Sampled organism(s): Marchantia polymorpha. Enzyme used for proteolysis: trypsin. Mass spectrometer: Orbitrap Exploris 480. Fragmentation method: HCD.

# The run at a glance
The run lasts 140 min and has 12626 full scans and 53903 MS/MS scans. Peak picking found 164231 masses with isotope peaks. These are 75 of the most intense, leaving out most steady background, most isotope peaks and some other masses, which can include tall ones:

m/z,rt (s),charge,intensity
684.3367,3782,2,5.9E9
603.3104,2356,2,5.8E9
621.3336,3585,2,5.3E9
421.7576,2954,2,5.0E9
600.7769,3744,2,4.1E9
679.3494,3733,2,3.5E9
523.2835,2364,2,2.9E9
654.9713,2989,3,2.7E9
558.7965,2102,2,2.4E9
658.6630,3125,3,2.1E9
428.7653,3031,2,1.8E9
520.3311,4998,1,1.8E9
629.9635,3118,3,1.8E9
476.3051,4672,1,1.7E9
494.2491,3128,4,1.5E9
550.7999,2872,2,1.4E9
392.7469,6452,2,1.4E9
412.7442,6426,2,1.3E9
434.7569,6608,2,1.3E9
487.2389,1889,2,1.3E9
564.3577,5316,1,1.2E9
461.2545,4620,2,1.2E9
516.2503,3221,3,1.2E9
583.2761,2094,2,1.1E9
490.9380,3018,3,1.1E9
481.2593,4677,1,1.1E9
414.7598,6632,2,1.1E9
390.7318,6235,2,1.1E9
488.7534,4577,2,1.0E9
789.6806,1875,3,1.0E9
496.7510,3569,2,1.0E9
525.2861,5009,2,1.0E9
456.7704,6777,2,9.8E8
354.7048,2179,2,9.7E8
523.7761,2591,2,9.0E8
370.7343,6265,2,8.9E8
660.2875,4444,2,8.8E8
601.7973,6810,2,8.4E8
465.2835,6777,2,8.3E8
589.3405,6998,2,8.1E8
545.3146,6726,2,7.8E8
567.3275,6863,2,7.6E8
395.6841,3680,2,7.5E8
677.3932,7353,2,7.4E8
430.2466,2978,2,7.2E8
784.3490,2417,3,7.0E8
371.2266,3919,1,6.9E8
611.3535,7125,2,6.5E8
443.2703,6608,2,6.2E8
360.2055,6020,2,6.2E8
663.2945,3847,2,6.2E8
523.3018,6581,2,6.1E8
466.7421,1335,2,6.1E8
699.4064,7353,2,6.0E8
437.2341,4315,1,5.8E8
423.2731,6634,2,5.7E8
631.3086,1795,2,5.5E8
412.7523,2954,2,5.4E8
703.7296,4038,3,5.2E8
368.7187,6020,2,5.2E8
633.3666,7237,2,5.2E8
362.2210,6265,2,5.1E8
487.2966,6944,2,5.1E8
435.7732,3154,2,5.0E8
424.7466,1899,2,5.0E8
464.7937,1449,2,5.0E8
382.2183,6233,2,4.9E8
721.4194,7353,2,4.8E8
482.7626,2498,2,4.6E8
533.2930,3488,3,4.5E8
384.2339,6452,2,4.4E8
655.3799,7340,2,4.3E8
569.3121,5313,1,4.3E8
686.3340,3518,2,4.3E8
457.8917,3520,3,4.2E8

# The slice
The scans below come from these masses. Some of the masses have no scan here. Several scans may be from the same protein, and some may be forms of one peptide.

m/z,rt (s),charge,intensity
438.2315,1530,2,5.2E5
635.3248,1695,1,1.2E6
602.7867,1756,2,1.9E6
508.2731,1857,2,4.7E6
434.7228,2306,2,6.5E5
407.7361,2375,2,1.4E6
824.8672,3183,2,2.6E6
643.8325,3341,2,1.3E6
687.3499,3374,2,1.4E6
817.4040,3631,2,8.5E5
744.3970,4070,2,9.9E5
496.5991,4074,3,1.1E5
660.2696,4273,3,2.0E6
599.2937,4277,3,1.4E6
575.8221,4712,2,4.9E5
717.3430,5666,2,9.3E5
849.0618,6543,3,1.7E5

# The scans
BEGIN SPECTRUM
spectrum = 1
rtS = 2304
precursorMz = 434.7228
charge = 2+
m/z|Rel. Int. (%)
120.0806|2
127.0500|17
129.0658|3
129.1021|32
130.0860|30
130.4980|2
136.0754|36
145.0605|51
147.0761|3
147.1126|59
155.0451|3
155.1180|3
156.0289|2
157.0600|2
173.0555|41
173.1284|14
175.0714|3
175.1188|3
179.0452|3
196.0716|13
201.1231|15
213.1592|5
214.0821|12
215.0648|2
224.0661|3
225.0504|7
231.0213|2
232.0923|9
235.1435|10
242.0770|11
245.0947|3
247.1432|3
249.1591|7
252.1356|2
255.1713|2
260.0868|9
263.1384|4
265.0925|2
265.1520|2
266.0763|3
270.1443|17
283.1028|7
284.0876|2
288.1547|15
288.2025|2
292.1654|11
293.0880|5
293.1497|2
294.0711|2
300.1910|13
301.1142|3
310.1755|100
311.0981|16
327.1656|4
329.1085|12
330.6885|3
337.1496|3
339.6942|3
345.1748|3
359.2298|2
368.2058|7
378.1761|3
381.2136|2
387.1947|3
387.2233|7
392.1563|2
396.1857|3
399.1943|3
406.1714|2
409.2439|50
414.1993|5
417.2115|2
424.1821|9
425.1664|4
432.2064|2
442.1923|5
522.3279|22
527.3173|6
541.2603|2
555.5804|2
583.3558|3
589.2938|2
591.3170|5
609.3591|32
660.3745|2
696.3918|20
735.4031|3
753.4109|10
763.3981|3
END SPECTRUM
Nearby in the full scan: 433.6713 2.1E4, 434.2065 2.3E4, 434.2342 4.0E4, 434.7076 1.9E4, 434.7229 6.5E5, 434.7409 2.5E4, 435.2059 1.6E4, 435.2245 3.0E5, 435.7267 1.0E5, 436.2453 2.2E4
Peaks accounted for:
y1 +K	147.1126
y2 +Y	310.1755
y3 +V	409.2439
y4 +I	522.3279
y5 +S	609.3591
y6 +S	696.3918
y7 +G	753.4109
b2 +DG	173.0555
b3 +S	260.0868
y1-H2O	129.1021
y1-NH3	130.0860
y2-H2O	292.1654
y2-NH3	293.1497
y6-H2O++	339.6942
y7-H2O	735.4031
y7-H2O++	368.2058
b2-H2O	155.0451
b3-H2O	242.0770
b4-H2O	329.1085
b5-H2O	442.1923
b6-H2O	541.2603
a2	145.0605
a3	232.0923
int(SS-CO)	147.0761
int(SS-H2O)	157.0600
int(SI-CO)	173.1284
int(SS)	175.0714
int(SI)	201.1231
int(IV)	213.1592
int(VY-CO)	235.1435
int(VY)	263.1384
int(SSI-H2O)	270.1443
int(SSI)	288.1547
int(SIV)	300.1910
int(GSSI)	345.1748
int(SSIV)	387.2233
Y immonium	136.0754
Leading candidate: DGSSIVYK, 0.99
From: MINDY deubiquitinase domain-containing protein (MARPO_0108s0010, A0A2R6WCS7)

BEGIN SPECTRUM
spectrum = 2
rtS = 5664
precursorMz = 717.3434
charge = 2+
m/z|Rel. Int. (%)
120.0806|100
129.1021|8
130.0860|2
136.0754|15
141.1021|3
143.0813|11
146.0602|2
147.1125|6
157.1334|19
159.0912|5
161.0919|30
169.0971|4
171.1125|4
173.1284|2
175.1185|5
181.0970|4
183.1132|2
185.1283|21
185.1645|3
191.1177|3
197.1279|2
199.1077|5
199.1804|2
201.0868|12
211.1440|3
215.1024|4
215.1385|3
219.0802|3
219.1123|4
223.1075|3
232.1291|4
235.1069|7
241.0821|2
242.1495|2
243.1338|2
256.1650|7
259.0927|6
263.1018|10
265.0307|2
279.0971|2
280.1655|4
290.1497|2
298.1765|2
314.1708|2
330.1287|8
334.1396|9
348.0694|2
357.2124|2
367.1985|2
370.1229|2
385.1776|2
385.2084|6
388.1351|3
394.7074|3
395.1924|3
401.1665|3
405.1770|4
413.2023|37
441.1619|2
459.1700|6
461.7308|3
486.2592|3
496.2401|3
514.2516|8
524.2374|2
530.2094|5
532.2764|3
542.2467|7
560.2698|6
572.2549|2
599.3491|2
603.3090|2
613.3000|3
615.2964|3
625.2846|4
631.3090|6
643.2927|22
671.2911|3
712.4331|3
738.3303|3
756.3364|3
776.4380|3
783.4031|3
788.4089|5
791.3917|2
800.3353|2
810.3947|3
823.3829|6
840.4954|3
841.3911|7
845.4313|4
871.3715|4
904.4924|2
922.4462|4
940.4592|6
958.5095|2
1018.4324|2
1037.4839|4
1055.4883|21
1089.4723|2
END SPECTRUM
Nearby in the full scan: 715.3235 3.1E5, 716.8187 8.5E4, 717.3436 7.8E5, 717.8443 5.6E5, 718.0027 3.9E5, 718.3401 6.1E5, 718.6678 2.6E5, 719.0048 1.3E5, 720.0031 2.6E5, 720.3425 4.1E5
Peaks accounted for:
y2 +AA	161.0919
y3 +A	232.1291
y8	791.3917
b2 +AL	185.1283
b3 +A	256.1650
b4 +E	385.2084
b5 +E	514.2516
b6 +E	643.2927
b8 +PT	841.3911
b9 +V	940.4592
b10 +D	1055.4883
y2-H2O	143.0813
b4-H2O	367.1985
b5-H2O	496.2401
b6-H2O	625.2846
b8-H2O	823.3829
b9-H2O	922.4462
b10-H2O	1037.4839
a2	157.1334
a4	357.2124
a5	486.2592
a6	615.2964
int(PT-CO)	171.1125
int(PT-H2O)	181.0970
int(FA-CO)	191.1177
int(PT)	199.1077
int(AE)	201.0868
int(VD)	215.1024
int(FA)	219.1123
int(DF-CO)	235.1069
int(EE-H2O)	241.0821
int(EE)	259.0927
int(DF)	263.1018
int(PTV-H2O)	280.1655
int(FAA)	290.1497
int(PTV)	298.1765
int(LAE)	314.1708
int(AEE)	330.1287
int(DFA)	334.1396
int(EEE-H2O)	370.1229
int(EEE)	388.1351
int(DFAA)	405.1770
int(PTVD)	413.2023
int(AEEE)	459.1700
int(PTVDF)	560.2698
int(PTVDFA)	631.3090
F immonium	120.0806
Leading candidate: ALAEEEPTVDFAAA, 0.99
From: MINDY deubiquitinase domain-containing protein (MARPO_0108s0010, A0A2R6WCS7)

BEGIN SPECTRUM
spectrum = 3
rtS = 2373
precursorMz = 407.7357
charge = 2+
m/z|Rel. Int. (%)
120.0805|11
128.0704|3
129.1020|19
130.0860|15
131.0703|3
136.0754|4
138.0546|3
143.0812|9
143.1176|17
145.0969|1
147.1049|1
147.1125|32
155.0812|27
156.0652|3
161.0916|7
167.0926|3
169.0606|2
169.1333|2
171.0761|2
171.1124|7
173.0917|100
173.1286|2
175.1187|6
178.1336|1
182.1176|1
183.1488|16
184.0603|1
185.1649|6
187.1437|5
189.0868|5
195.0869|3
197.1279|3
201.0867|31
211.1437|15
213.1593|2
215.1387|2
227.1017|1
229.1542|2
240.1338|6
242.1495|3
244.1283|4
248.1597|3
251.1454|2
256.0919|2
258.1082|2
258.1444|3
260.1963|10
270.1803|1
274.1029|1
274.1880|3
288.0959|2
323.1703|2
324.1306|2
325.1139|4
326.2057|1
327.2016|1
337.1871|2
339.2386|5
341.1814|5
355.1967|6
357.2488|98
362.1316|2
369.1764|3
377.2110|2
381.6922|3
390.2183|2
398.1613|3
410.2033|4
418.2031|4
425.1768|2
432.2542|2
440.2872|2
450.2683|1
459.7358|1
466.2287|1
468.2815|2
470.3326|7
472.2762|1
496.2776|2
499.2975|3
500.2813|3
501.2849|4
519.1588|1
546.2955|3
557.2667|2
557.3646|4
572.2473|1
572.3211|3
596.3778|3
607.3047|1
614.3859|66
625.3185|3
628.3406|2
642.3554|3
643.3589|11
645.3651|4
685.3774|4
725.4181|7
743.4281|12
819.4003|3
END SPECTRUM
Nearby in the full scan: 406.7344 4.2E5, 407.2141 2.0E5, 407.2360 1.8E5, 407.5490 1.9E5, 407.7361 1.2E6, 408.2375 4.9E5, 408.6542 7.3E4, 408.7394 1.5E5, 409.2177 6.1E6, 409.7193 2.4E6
Peaks accounted for:
y1 +K	147.1125
y2 +L	260.1963
y3 +P	357.2488
y4 +L	470.3326
y5 +S	557.3646
y6 +G	614.3859
y7 +E	743.4281
b2 +AE	201.0867
b3 +G	258.1082
y1-H2O	129.1020
y1-NH3	130.0860
y3-H2O	339.2386
y5-H2O++	270.1803
y6-H2O	596.3778
y7-H2O	725.4181
a2	173.0917
int(LP-CO)	183.1488
int(LP)	211.1437
int(GSL-H2O)	240.1338
int(EGS-H2O)	256.0919
int(GSL)	258.1444
int(EGS)	274.1029
int(GSLP)	355.1967
Leading candidate: AEGSLPLK, 0.99
From: a variant or close relative of 6-phosphogluconate dehydrogenase, decarboxylating (Mp_6g16320, A0AAF6BSN3)

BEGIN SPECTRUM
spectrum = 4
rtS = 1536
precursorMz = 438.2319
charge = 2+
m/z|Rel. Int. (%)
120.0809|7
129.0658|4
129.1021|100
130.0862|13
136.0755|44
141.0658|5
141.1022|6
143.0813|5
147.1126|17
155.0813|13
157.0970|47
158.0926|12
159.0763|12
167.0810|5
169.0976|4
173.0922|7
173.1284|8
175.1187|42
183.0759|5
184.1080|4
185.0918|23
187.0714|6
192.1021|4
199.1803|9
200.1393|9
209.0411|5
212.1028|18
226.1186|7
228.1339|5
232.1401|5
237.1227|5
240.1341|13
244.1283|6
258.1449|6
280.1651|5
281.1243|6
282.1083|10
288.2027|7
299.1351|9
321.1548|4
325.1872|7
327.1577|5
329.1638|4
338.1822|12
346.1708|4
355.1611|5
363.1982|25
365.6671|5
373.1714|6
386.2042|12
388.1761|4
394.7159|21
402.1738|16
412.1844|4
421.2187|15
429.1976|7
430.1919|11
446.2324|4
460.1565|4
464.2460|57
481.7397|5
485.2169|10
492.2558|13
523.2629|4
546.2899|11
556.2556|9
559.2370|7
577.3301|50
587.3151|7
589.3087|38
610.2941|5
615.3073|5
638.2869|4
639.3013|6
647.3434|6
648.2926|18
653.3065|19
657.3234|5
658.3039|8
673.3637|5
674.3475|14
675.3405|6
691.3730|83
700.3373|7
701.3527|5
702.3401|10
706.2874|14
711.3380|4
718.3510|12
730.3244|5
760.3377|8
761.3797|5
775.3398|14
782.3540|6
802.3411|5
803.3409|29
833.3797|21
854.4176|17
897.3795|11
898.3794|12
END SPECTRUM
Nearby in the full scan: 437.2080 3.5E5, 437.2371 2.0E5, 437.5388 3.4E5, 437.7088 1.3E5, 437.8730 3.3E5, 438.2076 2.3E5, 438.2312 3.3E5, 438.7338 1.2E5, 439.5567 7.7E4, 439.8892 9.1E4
Peaks accounted for:
y1 +R	175.1187
y3 +ST	363.1982
y4 +T	464.2460
y5 +L	577.3301
y6 +N	691.3730
y7++ +P	394.7159
b2 +SP	185.0918
b3 +N	299.1351
b7	701.3527
y1-NH3	158.0926
y3-NH3	346.1708
y4-H2O	446.2324
y5-H2O++	280.1651
y6-H2O	673.3637
y6-NH3	674.3475
y7-NH3++	386.2042
b2-H2O	167.0810
b3-H2O	281.1243
b3-NH3	282.1083
a2	157.0970
int(PNL)	325.1872
Leading candidate: SPNLTSTR, 0.99
From: MINDY deubiquitinase domain-containing protein (MARPO_0108s0010, A0A2R6WCS7)
Likely also present: VGEKDEPAM[Oxidation]YR (3+, m/z 437.54): y2 338.1822, y3 485.2169, y4 556.2556, y5 653.3065, b6 658.3039, y6 782.3540, y7 897.3795

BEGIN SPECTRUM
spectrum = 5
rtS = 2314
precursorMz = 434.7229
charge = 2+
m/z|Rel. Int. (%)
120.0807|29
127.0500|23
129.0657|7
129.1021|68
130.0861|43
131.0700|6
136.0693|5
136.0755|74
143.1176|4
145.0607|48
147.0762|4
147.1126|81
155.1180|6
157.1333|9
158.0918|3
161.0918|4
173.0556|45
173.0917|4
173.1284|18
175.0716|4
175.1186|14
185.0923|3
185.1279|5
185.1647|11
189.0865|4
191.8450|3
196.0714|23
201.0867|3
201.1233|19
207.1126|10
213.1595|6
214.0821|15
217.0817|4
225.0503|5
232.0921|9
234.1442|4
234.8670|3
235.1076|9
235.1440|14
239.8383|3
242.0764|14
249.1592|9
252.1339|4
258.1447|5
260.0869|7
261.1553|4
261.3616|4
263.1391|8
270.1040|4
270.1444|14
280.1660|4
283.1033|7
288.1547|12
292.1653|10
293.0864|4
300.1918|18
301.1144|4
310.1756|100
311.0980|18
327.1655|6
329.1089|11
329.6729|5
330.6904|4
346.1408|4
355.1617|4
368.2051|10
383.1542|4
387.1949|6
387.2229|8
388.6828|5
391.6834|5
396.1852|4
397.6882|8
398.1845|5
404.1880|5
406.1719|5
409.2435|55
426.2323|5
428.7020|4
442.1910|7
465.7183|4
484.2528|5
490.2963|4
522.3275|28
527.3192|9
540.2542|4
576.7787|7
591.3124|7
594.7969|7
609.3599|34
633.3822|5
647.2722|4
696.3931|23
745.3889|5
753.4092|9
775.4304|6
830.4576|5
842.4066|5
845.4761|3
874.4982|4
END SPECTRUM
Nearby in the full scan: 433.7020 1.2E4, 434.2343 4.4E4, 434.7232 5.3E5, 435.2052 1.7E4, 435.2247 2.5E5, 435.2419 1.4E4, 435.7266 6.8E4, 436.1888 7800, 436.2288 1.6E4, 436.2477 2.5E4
Same precursor as scan 1 and at about the same time. The peaks in common include that scan's b3, y1, y2, y3, y4, y5, y6 and y7.
Peaks accounted for:
y1 +K	147.1126
y2 +Y	310.1756
y3 +V	409.2435
y4 +I	522.3275
y5 +S	609.3599
y6 +S	696.3931
y7 +G	753.4092
b2 +DG	173.0556
b3 +S	260.0869
y1-H2O	129.1021
y1-NH3	130.0861
y2-H2O	292.1653
y7-H2O++	368.2051
b3-H2O	242.0764
b4-H2O	329.1089
b5-H2O	442.1910
a2	145.0607
a3	232.0921
int(SS-CO)	147.0762
int(SI-CO)	173.1284
int(SS)	175.0716
int(IV-CO)	185.1647
int(SI)	201.1233
int(IV)	213.1595
int(VY-CO)	235.1440
int(VY)	263.1391
int(SSI-H2O)	270.1444
int(SSI)	288.1547
int(SIV)	300.1918
int(SSIV)	387.2229
Y immonium	136.0755
Leading candidate: DGSSIVYK, 0.99
From: MINDY deubiquitinase domain-containing protein (MARPO_0108s0010, A0A2R6WCS7)

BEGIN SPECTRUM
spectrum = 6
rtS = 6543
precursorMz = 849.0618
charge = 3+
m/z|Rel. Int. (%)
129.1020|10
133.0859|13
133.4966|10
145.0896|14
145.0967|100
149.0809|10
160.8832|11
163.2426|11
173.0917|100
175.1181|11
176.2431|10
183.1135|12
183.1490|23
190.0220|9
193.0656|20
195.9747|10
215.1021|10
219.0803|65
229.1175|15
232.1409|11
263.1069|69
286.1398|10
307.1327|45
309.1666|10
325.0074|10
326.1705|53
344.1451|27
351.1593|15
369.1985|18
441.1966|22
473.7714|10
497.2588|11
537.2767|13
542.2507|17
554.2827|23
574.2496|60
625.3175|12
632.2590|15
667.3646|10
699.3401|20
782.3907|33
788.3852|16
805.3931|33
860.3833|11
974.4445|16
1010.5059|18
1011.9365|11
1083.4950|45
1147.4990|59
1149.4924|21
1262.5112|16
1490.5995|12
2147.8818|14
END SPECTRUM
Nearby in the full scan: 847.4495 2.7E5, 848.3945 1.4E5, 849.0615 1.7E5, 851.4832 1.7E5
Peaks accounted for:
y1 +R	175.1181
y2 +G	232.1409
y3 +H	369.1985
y4 +Q	497.2588
y5 +Q	625.3175
y6 +Y	788.3852
y9 +PM[Oxidation]D	1147.4990
y9++	574.2496
y10 +D	1262.5112
b2 +TA	173.0917
y9-CH4SO	1083.4950
y9-CH4SO++	542.2507
a2	145.0967
int(AVD)	286.1398
int(DPL)	326.1705
int(DLD)	344.1451
int(DPLD)	441.1966
int(PLDLD)	554.2827
int(PLDLDL)	667.3646
Leading candidate: TAVDPLDLDLDLDPM[Oxidation]DYQQHGR isolated at M+2, 0.85; or something else, 0.15
From: MINDY deubiquitinase domain-containing protein (MARPO_0108s0010, A0A2R6WCS7)

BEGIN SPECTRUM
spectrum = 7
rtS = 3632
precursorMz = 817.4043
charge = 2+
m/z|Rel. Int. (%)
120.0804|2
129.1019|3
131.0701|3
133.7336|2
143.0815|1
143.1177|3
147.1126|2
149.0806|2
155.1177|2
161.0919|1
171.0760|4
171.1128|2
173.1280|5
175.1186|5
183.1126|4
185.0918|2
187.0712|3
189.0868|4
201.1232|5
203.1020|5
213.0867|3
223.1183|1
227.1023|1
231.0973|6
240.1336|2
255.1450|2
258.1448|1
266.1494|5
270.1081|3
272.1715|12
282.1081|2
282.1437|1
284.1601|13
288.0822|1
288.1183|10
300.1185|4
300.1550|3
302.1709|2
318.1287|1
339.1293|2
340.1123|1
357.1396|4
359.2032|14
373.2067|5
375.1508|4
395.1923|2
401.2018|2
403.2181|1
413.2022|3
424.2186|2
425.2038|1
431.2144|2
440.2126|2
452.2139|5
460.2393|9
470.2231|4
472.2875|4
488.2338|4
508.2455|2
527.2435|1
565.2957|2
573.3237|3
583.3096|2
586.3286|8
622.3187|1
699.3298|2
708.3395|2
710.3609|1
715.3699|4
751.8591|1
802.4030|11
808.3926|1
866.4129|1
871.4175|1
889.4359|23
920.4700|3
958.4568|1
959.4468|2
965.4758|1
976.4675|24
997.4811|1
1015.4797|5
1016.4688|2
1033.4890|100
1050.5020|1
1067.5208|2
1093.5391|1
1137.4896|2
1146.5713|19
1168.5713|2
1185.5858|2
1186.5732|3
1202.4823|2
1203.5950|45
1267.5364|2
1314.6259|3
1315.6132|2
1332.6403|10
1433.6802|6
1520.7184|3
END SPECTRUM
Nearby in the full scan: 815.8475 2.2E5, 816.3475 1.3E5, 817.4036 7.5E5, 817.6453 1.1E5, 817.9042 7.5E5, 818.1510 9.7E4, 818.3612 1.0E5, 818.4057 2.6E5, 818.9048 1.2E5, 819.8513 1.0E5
Peaks accounted for:
y1 +R	175.1186
y2 +P	272.1715
y3 +S	359.2032
y4 +L	472.2875
y5 +N	586.3286
y6 +E	715.3699
y7 +S	802.4030
y8 +S	889.4359
y9 +S	976.4675
y10 +G	1033.4890
y11 +L	1146.5713
y12 +G	1203.5950
y13 +E	1332.6403
y14 +T	1433.6802
y15 +S	1520.7184
b2 +LS	201.1232
b3 +T	302.1709
b4 +E	431.2144
b5 +G	488.2338
y2-NH3	255.1450
y8-H2O	871.4175
y9-H2O	958.4568
y9-NH3	959.4468
y10-H2O	1015.4797
y10-NH3	1016.4688
y10-H2O++	508.2455
y12-H2O	1185.5858
y12-NH3	1186.5732
y13-H2O	1314.6259
y13-NH3	1315.6132
y14-H2O++	708.3395
y15-H2O++	751.8591
b2-H2O	183.1126
b3-H2O	284.1601
b4-H2O	413.2022
b5-H2O	470.2231
b6-H2O	583.3096
a2	173.1280
a4	403.2181
a5	460.2393
precursor-H2O++	808.3926
int(GL-CO)	143.1177
int(ST-CO)	161.0919
int(ST-H2O)	171.0760
int(GL)	171.1128
int(SP)	185.0918
int(EG)	187.0712
int(ST)	189.0868
int(TE-CO)	203.1020
int(TE-H2O)	213.0867
int(TE)	231.0973
int(LGS-H2O)	240.1336
int(LGS)	258.1448
int(TEG-H2O)	270.1081
int(EGL-H2O)	282.1437
int(TEG)	288.1183
int(STE-H2O)	300.1185
int(EGL)	300.1550
int(STE)	318.1287
int(STEG)	375.1508
int(TEGL)	401.2018
Leading candidate: LSTEGLGSSSENLSPR, 0.99
From: MINDY deubiquitinase domain-containing protein (MARPO_0108s0010, A0A2R6WCS7)

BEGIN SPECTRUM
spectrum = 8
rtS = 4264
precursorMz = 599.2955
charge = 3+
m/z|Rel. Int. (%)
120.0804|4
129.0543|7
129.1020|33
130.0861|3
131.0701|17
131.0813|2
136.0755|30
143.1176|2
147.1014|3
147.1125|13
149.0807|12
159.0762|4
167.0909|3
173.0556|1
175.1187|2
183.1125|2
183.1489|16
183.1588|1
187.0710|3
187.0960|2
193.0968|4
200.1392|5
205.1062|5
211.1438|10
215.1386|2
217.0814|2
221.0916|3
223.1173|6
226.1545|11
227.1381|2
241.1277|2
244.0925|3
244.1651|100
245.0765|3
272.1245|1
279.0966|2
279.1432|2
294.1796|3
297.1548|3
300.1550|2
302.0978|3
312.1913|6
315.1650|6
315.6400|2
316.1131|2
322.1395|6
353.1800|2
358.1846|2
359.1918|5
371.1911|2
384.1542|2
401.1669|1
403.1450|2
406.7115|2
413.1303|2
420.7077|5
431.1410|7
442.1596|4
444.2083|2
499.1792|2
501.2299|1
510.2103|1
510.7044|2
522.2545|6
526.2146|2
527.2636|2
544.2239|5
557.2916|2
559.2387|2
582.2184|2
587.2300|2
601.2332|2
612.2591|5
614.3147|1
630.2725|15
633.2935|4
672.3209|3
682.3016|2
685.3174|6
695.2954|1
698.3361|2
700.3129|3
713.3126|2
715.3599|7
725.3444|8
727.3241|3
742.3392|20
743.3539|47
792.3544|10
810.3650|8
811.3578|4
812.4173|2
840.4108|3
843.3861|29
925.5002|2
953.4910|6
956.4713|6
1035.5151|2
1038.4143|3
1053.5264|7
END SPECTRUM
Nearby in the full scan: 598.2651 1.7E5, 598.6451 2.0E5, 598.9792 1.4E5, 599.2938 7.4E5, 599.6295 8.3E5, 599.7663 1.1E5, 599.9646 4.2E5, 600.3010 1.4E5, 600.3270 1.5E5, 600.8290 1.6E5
Peaks accounted for:
y1 +K	147.1125
y2 +P	244.1651
y3 +D	359.1918
y4 +Y	522.2545
y5 +Y	685.3174
y6 +G	742.3392
y7 +T	843.3861
y8 +L	956.4713
y9 +P	1053.5264
y9++	527.2636
b2 +AK	200.1392
b3 +D	315.1650
b4 +E	444.2083
b5 +G	501.2299
b6 +E	630.2725
b6++	315.6400
b7 +L	743.3539
b8 +P	840.4108
b8++	420.7077
b9 +L	953.4910
y1-H2O	129.1020
y1-NH3	130.0861
y2-H2O	226.1545
y2-NH3	227.1381
y9-H2O	1035.5151
b2-NH3	183.1125
b3-H2O	297.1548
b3-H2O++	149.0807
b6-H2O	612.2591
b7-H2O	725.3444
a7	715.3599
a8	812.4173
a9	925.5002
int(TG-CO)	131.0813
int(TG)	159.0762
int(LP-CO)	183.1489
int(EG)	187.0710
int(GY-CO)	193.0968
int(LP)	211.1438
int(LT)	215.1386
int(DE-CO)	217.0814
int(GY)	221.0916
int(DE)	245.0765
int(YD)	279.0966
int(PLT-H2O)	294.1796
int(GEL)	300.1550
int(DEG)	302.0978
int(PLT)	312.1913
int(EGE)	316.1131
int(TGY)	322.1395
int(GYY)	384.1542
int(DEGE)	431.1410
int(YYD)	442.1596
int(GYYD)	499.1792
Y immonium	136.0755
Leading candidate: AKDEGELPLTGYYDPK, 0.99
From: 6-phosphogluconate dehydrogenase, decarboxylating (Mp_6g16320, A0AAF6BSN3)

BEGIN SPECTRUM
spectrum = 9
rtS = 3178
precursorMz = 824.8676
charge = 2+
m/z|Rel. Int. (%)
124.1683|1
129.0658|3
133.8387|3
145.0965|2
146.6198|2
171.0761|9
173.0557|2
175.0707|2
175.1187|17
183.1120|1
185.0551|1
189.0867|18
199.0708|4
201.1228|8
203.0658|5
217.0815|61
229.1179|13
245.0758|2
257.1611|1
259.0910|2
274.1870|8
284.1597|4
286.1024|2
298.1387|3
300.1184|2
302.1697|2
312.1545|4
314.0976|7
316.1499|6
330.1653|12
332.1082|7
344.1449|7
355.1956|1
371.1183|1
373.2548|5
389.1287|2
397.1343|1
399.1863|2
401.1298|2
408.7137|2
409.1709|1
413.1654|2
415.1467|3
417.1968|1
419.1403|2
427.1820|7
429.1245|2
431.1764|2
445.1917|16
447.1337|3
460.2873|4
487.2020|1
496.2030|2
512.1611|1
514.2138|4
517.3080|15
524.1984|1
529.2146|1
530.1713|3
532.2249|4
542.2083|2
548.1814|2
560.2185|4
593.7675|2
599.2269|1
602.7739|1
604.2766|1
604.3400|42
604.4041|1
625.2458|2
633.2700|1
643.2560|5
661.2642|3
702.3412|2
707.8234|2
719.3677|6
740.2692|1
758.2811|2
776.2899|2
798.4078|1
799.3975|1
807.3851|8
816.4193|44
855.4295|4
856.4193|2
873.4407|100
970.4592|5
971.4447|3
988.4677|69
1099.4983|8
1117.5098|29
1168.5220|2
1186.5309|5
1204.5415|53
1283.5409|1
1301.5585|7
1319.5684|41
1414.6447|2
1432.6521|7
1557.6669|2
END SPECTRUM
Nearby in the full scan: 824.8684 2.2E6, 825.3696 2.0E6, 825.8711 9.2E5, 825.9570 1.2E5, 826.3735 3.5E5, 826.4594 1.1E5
Peaks accounted for:
y1 +R	175.1187
y2 +V	274.1870
y3 +V	373.2548
y4 +S	460.2873
y5 +G	517.3080
y6 +S	604.3400
y7 +D	719.3677
y8 +P	816.4193
y8++	408.7137
y9 +G	873.4407
y10 +D	988.4677
y11 +E	1117.5098
y12 +S	1204.5415
y12++	602.7739
y13 +D	1319.5684
y14 +L	1432.6521
b2 +TD	217.0815
b3 +L	330.1653
b4 +D	445.1917
b5 +S	532.2249
b6 +E	661.2642
b7 +D	776.2899
y2-NH3	257.1611
y7-NH3	702.3412
y8-H2O	798.4078
y8-NH3	799.3975
y9-H2O	855.4295
y9-NH3	856.4193
y10-H2O	970.4592
y10-NH3	971.4447
y11-H2O	1099.4983
y12-H2O	1186.5309
y12-H2O++	593.7675
y13-H2O	1301.5585
y14-H2O	1414.6447
y14-H2O++	707.8234
b2-H2O	199.0708
b3-H2O	312.1545
b4-H2O	427.1820
b5-H2O	514.2138
b6-H2O	643.2560
b7-H2O	758.2811
a2	189.0867
a3	302.1697
a4	417.1968
a6	633.2700
int(DG)	173.0557
int(DS-CO)	175.0707
int(DS-H2O)	185.0551
int(DL-CO)	201.1228
int(DS)	203.0658
int(DL)	229.1179
int(ED)	245.0758
int(LDS-H2O)	298.1387
int(PDS)	300.1184
int(DSE-H2O)	314.0976
int(LDS)	316.1499
int(DSE)	332.1082
int(DLD)	344.1449
int(SEDG)	389.1287
int(DLDS)	431.1764
int(DSED)	447.1337
Leading candidate: TDLDSEDGPDSGSVVR, 0.99
From: MINDY deubiquitinase domain-containing protein (MARPO_0108s0010, A0A2R6WCS7)

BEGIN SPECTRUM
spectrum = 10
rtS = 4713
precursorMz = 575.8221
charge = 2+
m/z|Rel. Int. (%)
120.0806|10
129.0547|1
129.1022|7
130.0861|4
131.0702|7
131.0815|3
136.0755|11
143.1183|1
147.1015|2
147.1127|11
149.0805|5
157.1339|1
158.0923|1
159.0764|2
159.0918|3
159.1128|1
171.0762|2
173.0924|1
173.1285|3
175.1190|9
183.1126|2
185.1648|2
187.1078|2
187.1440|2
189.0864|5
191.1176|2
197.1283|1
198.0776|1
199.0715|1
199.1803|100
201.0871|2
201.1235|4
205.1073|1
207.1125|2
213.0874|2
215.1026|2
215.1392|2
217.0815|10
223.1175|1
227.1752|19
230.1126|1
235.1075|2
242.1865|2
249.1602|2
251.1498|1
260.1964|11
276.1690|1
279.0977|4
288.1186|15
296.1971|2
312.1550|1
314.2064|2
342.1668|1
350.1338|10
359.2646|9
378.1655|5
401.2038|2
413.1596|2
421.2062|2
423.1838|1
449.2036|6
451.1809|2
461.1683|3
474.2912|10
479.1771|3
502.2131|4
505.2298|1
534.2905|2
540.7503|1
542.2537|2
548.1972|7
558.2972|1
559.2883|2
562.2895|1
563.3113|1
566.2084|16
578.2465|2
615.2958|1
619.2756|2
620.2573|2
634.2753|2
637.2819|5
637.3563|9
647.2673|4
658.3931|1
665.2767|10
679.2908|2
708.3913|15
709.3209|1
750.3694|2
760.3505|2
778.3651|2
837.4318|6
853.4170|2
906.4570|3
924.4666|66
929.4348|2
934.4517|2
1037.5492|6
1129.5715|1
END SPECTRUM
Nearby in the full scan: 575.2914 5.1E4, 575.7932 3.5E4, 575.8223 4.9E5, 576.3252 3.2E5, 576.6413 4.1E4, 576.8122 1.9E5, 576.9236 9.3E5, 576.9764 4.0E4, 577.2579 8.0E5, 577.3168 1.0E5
Peaks accounted for:
y1 +K	147.1127
y2 +L	260.1964
y3 +V	359.2646
y4 +D	474.2912
y5 +Y	637.3563
y6 +A	708.3913
y7 +E	837.4318
y8 +S	924.4666
y9 +I	1037.5492
b2 +LI	227.1752
b3 +S	314.2064
y1-H2O	129.1022
y1-NH3	130.0861
y2-H2O	242.1865
y8-H2O	906.4570
b3-H2O	296.1971
a2	199.1803
int(EA-CO)	173.0924
int(IS-CO)	173.1285
int(IS-H2O)	183.1126
int(DV-CO)	187.1078
int(SE-CO)	189.0864
int(SE-H2O)	199.0715
int(EA)	201.0871
int(IS)	201.1235
int(AY-CO)	207.1125
int(DV)	215.1026
int(SE)	217.0815
int(AY)	235.1075
int(YD)	279.0977
int(SEA)	288.1186
int(AYD)	350.1338
int(YDV)	378.1655
int(ISEA)	401.2038
int(AYDV)	449.2036
int(SEAY)	451.1809
int(EAYD)	479.1771
Y immonium	136.0755
Leading candidate: LISEAYDVLK, 0.99
From: 6-phosphogluconate dehydrogenase, decarboxylating (Mp_6g16320, A0AAF6BSN3)

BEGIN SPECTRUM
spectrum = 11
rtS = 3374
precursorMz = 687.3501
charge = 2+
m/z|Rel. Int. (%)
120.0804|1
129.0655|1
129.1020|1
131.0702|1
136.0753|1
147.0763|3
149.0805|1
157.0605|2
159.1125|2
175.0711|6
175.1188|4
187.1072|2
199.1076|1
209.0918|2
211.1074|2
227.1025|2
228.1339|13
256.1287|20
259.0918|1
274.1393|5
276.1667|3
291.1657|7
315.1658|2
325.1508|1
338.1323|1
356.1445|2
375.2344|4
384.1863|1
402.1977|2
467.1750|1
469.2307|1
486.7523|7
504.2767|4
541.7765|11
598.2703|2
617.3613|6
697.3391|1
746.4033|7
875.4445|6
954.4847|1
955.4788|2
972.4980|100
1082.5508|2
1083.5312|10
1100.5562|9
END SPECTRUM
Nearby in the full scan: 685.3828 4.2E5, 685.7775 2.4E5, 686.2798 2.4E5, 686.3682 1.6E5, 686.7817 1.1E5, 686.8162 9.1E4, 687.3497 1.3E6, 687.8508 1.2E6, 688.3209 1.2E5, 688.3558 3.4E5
Peaks accounted for:
y1 +R	175.1188
y2 +T	276.1667
y3 +V	375.2344
y4 +E	504.2767
y5 +L	617.3613
y6 +E	746.4033
y7 +E	875.4445
y8 +P	972.4980
y8++	486.7523
y9 +Q	1100.5562
b2 +SS	175.0711
b3 +V	274.1393
b4 +Q	402.1977
y8-H2O	954.4847
y8-NH3	955.4788
y9-H2O	1082.5508
y9-NH3	1083.5312
y9-H2O++	541.7765
b2-H2O	157.0605
b3-H2O	256.1287
b4-H2O	384.1863
a2	147.0763
int(SV-CO)	159.1125
int(SV)	187.1072
int(PE-CO)	199.1076
int(PE-H2O)	209.0918
int(PE)	227.1025
int(VQ)	228.1339
int(EE)	259.0918
int(SVQ)	315.1658
int(PEE-H2O)	338.1323
int(PEE)	356.1445
int(PEEL)	469.2307
int(PEELE)	598.2703
int(PEELEV)	697.3391
Leading candidate: SSVQPEELEVTR, 0.99
From: MINDY deubiquitinase domain-containing protein (MARPO_0108s0010, A0A2R6WCS7)

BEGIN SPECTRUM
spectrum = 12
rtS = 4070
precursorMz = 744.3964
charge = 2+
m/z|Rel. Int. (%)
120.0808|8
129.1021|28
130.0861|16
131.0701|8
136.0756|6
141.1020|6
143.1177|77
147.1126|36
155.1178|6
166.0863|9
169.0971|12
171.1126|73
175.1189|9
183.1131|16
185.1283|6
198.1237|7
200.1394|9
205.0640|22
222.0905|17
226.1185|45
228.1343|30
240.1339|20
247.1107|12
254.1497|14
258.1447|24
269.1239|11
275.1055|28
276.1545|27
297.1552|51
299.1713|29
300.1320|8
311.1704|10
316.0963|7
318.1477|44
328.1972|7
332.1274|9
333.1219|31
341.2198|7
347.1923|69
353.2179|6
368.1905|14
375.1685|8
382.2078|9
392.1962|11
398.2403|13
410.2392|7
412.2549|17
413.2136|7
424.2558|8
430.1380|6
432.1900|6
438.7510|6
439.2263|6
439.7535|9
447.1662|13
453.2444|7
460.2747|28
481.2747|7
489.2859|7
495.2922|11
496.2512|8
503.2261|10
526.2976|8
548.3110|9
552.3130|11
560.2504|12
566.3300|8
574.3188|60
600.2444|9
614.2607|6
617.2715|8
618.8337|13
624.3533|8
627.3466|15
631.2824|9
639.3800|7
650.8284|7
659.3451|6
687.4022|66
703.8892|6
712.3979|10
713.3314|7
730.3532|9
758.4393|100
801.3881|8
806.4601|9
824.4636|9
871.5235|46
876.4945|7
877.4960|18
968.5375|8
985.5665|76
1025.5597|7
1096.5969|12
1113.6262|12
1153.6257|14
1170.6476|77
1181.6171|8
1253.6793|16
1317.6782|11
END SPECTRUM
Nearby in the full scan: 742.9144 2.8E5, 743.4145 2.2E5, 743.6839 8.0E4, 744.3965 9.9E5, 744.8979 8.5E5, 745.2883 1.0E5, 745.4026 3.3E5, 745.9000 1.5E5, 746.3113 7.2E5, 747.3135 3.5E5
Peaks accounted for:
y1 +K	147.1126
y2 +E	276.1545
y3 +A	347.1923
y4 +I	460.2747
y5 +N	574.3188
y6 +L	687.4022
y7 +A	758.4393
y8 +L	871.5235
y9 +N	985.5665
y10 +Q	1113.6262
y11 +G	1170.6476
y12 +M[Oxidation]	1317.6782
y12++	659.3451
b2 +AV	171.1126
b3 +M[Oxidation]	318.1477
b4 +G	375.1685
b5 +Q	503.2261
b6 +N	617.2715
b7 +L	730.3532
b8 +A	801.3881
y1-H2O	129.1021
y1-NH3	130.0861
y2-H2O	258.1447
y9-NH3	968.5375
y10-NH3	1096.5969
y10-H2O++	548.3110
y11-NH3	1153.6257
y12-CH4SO	1253.6793
y12-CH4SO++	627.3466
y12-NH3++	650.8284
b3-CH4SO	254.1497
b4-CH4SO	311.1704
b5-CH4SO	439.2263
b6-NH3	600.2444
b7-NH3	713.3314
a2	143.1177
precursor-CH4SO++	712.3979
int(LA)	185.1283
int(NL-CO)	200.1394
int(M[Oxidation]G)	205.0640
int(NL)	228.1343
int(VM[Oxidation])	247.1107
int(NLA)	299.1713
int(GQN)	300.1320
int(M[Oxidation]GQ)	333.1219
int(LNI)	341.2198
int(NLAL)	412.2549
int(GQNL)	413.2136
int(VM[Oxidation]GQ)	432.1900
int(M[Oxidation]GQN)	447.1662
Leading candidate: AVM[Oxidation]GQNLALNIAEK, 0.99
From: 6-phosphogluconate dehydrogenase, decarboxylating (Mp_6g16320, A0AAF6BSN3)

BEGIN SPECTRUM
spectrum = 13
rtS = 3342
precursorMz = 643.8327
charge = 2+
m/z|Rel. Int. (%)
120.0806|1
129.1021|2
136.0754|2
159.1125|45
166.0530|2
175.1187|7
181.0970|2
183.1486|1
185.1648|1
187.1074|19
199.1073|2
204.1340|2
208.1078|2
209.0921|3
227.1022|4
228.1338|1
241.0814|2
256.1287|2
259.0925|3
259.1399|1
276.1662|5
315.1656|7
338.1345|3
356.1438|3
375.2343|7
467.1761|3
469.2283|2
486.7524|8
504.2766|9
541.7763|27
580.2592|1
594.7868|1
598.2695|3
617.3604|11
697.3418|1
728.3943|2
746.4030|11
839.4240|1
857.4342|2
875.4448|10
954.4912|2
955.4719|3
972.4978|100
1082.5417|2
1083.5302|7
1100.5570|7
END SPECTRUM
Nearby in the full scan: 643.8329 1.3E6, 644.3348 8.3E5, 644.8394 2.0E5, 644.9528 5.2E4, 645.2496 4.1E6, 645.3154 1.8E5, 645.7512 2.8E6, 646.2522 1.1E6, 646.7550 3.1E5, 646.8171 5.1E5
Relative to scan 11, the neutral mass is about 87.03 Da lighter. The peaks in common include scan 11's y3, y4, y5, y6, y7, y8, y8++ and y9. Shifted by that mass: scan 11's b3 to 187.1074 (b2 here), b4 to 315.1656 (b3 here).
Peaks accounted for:
y1 +R	175.1187
y2 +T	276.1662
y3 +V	375.2343
y4 +E	504.2766
y5 +L	617.3604
y6 +E	746.4030
y7 +E	875.4448
y8 +P	972.4978
y8++	486.7524
y9 +Q	1100.5570
b2 +SV	187.1074
b3 +Q	315.1656
y2-NH3	259.1399
y6-H2O	728.3943
y7-H2O	857.4342
y8-H2O	954.4912
y8-NH3	955.4719
y9-H2O	1082.5417
y9-NH3	1083.5302
y9-H2O++	541.7763
a2	159.1125
int(PE-CO)	199.1073
int(PE-H2O)	209.0921
int(PE)	227.1022
int(VQ)	228.1338
int(EE-H2O)	241.0814
int(EE)	259.0925
int(PEE-H2O)	338.1345
int(PEE)	356.1438
int(PEEL)	469.2283
int(PEELE)	598.2695
int(PEELEV)	697.3418
Leading candidate: SVQPEELEVTR, 0.99
From: MINDY deubiquitinase domain-containing protein (MARPO_0108s0010, A0A2R6WCS7)

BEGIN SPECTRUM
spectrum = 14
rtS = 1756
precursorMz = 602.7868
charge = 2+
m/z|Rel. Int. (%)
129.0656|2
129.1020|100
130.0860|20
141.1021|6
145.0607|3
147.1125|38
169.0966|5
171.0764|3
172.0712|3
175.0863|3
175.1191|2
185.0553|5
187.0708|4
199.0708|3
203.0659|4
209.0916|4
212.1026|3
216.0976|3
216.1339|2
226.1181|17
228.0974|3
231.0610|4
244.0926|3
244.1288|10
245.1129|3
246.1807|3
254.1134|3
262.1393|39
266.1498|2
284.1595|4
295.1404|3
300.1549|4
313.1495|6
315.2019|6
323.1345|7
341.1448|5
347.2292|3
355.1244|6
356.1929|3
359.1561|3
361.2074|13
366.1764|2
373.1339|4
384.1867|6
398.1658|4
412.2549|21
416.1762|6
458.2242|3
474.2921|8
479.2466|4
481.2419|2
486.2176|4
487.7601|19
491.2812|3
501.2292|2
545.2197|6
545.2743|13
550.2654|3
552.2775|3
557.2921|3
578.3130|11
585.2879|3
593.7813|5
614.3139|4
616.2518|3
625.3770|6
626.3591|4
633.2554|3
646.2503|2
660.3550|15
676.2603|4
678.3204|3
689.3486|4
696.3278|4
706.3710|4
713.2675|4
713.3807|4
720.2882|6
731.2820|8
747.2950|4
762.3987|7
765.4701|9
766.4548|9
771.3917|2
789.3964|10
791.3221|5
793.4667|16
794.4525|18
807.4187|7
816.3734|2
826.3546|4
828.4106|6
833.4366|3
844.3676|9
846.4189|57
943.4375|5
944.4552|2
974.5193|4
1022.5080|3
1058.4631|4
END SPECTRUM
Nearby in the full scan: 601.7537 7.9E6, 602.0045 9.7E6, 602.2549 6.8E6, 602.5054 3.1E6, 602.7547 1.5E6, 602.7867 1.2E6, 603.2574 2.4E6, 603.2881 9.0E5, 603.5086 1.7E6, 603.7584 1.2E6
Peaks accounted for:
y1 +K	147.1125
y2 +D	262.1393
y3 +V	361.2074
y4 +L	474.2921
y6 +GE	660.3550
y7 +E	789.3964
y8 +G	846.4189
y9 +K	974.5193
y9++	487.7601
y10++ +D	545.2743
b2 +DD	231.0610
b3 +K	359.1561
b4 +G	416.1762
b5 +E	545.2197
b7 +GE	731.2820
b8 +L	844.3676
b9 +V	943.4375
b10 +D	1058.4631
y1-H2O	129.1020
y1-NH3	130.0860
y2-H2O	244.1288
y2-NH3	245.1129
y7-H2O	771.3917
y8-H2O	828.4106
y9-NH3++	479.2466
b3-H2O	341.1448
b4-H2O	398.1658
b7-H2O	713.2675
b8-H2O	826.3546
a2	203.0659
a8	816.3734
precursor-H2O++	593.7813
int(GE)	187.0708
int(GEG)	244.0926
int(GEL)	300.1549
int(GEGE)	373.1339
Leading candidate: DDKGEGELVDK, 0.99
From: 6-phosphogluconate dehydrogenase, decarboxylating (Mp_6g16320, A0AAF6BSN3)

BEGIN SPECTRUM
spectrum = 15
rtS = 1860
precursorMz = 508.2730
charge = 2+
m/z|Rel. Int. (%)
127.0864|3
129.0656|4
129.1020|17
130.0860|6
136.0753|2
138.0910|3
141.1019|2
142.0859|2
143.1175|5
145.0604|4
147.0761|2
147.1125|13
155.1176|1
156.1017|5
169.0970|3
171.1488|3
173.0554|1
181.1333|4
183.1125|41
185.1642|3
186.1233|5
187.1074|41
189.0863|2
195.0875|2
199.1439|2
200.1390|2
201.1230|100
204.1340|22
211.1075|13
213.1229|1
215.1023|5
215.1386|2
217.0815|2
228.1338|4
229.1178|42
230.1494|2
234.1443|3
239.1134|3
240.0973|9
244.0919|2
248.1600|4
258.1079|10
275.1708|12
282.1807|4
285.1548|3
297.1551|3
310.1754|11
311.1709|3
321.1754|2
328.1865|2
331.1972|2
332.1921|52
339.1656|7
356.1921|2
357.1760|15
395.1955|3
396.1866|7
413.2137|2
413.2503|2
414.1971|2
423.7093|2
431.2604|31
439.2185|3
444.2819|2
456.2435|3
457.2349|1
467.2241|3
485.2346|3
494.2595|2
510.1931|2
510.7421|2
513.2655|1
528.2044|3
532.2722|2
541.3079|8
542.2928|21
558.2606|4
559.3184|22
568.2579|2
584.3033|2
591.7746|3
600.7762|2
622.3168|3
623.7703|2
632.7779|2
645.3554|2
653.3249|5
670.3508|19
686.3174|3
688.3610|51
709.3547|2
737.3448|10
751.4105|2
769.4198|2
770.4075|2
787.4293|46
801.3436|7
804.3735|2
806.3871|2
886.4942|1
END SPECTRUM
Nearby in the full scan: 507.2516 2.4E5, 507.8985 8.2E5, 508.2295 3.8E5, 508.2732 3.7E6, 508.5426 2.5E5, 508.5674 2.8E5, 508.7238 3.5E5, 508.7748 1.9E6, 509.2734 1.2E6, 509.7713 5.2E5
Peaks accounted for:
y1 +K	147.1125
y2 +G	204.1340
y3 +A	275.1708
y4 +G	332.1921
y5 +V	431.2604
y6 +Q	559.3184
y7 +E	688.3610
y8 +V	787.4293
y9 +V	886.4942
b2 +EV	229.1178
b3 +V	328.1865
y1-H2O	129.1020
y1-NH3	130.0860
y2-H2O	186.1233
y2-NH3	187.1074
y6-NH3	542.2928
y7-H2O	670.3508
y8-H2O	769.4198
y8-NH3	770.4075
b2-H2O	211.1075
b3-H2O	310.1754
b4-H2O	439.2185
b5-NH3	568.2579
a2	201.1230
int(GA)	129.0656
int(VV-CO)	171.1488
int(VV)	199.1439
int(QV-CO)	200.1390
int(QV)	228.1338
int(EQ-H2O)	240.0973
int(EQ)	258.1079
int(QVG)	285.1548
int(VEQ-H2O)	339.1656
int(QVGA)	356.1921
int(VEQ)	357.1760
int(EQVG)	414.1971
int(VVEQ)	456.2435
Leading candidate: EVVEQVGAGK, 0.99
From: MINDY deubiquitinase domain-containing protein (MARPO_0108s0010, A0A2R6WCS7)

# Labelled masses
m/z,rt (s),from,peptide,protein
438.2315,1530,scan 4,SPNLTSTR,MINDY deubiquitinase domain-containing protein (A0A2R6WCS7)
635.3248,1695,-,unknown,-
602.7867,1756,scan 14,DDKGEGELVDK,"6-phosphogluconate dehydrogenase, decarboxylating (A0AAF6BSN3)"
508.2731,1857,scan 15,EVVEQVGAGK,MINDY deubiquitinase domain-containing protein (A0A2R6WCS7)
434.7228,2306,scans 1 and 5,DGSSIVYK,MINDY deubiquitinase domain-containing protein (A0A2R6WCS7)
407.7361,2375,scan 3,AEGSLPLK,"a variant or close relative of 6-phosphogluconate dehydrogenase, decarboxylating (A0AAF6BSN3)"
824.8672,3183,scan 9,TDLDSEDGPDSGSVVR,MINDY deubiquitinase domain-containing protein (A0A2R6WCS7)
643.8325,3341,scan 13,SVQPEELEVTR,MINDY deubiquitinase domain-containing protein (A0A2R6WCS7)
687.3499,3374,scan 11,SSVQPEELEVTR,MINDY deubiquitinase domain-containing protein (A0A2R6WCS7)
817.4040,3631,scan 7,LSTEGLGSSSENLSPR,MINDY deubiquitinase domain-containing protein (A0A2R6WCS7)
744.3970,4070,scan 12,AVM[Oxidation]GQNLALNIAEK,"6-phosphogluconate dehydrogenase, decarboxylating (A0AAF6BSN3)"
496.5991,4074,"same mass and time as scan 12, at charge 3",AVM[Oxidation]GQNLALNIAEK,"6-phosphogluconate dehydrogenase, decarboxylating (A0AAF6BSN3)"
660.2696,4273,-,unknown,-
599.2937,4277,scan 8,AKDEGELPLTGYYDPK,"6-phosphogluconate dehydrogenase, decarboxylating (A0AAF6BSN3)"
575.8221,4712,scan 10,LISEAYDVLK,"6-phosphogluconate dehydrogenase, decarboxylating (A0AAF6BSN3)"
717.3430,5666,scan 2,ALAEEEPTVDFAAA,MINDY deubiquitinase domain-containing protein (A0A2R6WCS7)
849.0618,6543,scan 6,TAVDPLDLDLDLDPM[Oxidation]DYQQHGR isolated at M+2,MINDY deubiquitinase domain-containing protein (A0A2R6WCS7)

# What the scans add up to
- Scans 1, 2, 4, 5, 6, 7, 9, 11, 13 and 15: 9 peptides of MINDY deubiquitinase domain-containing protein (MARPO_0108s0010, A0A2R6WCS7). These scans cover residues 9-16, 184-197, 307-332, 352-363, 443-480 and 754-761 of its 786 residues.
- Scans 3, 8, 10, 12 and 14: 5 peptides of 6-phosphogluconate dehydrogenase, decarboxylating (Mp_6g16320, A0AAF6BSN3) or of its close relatives.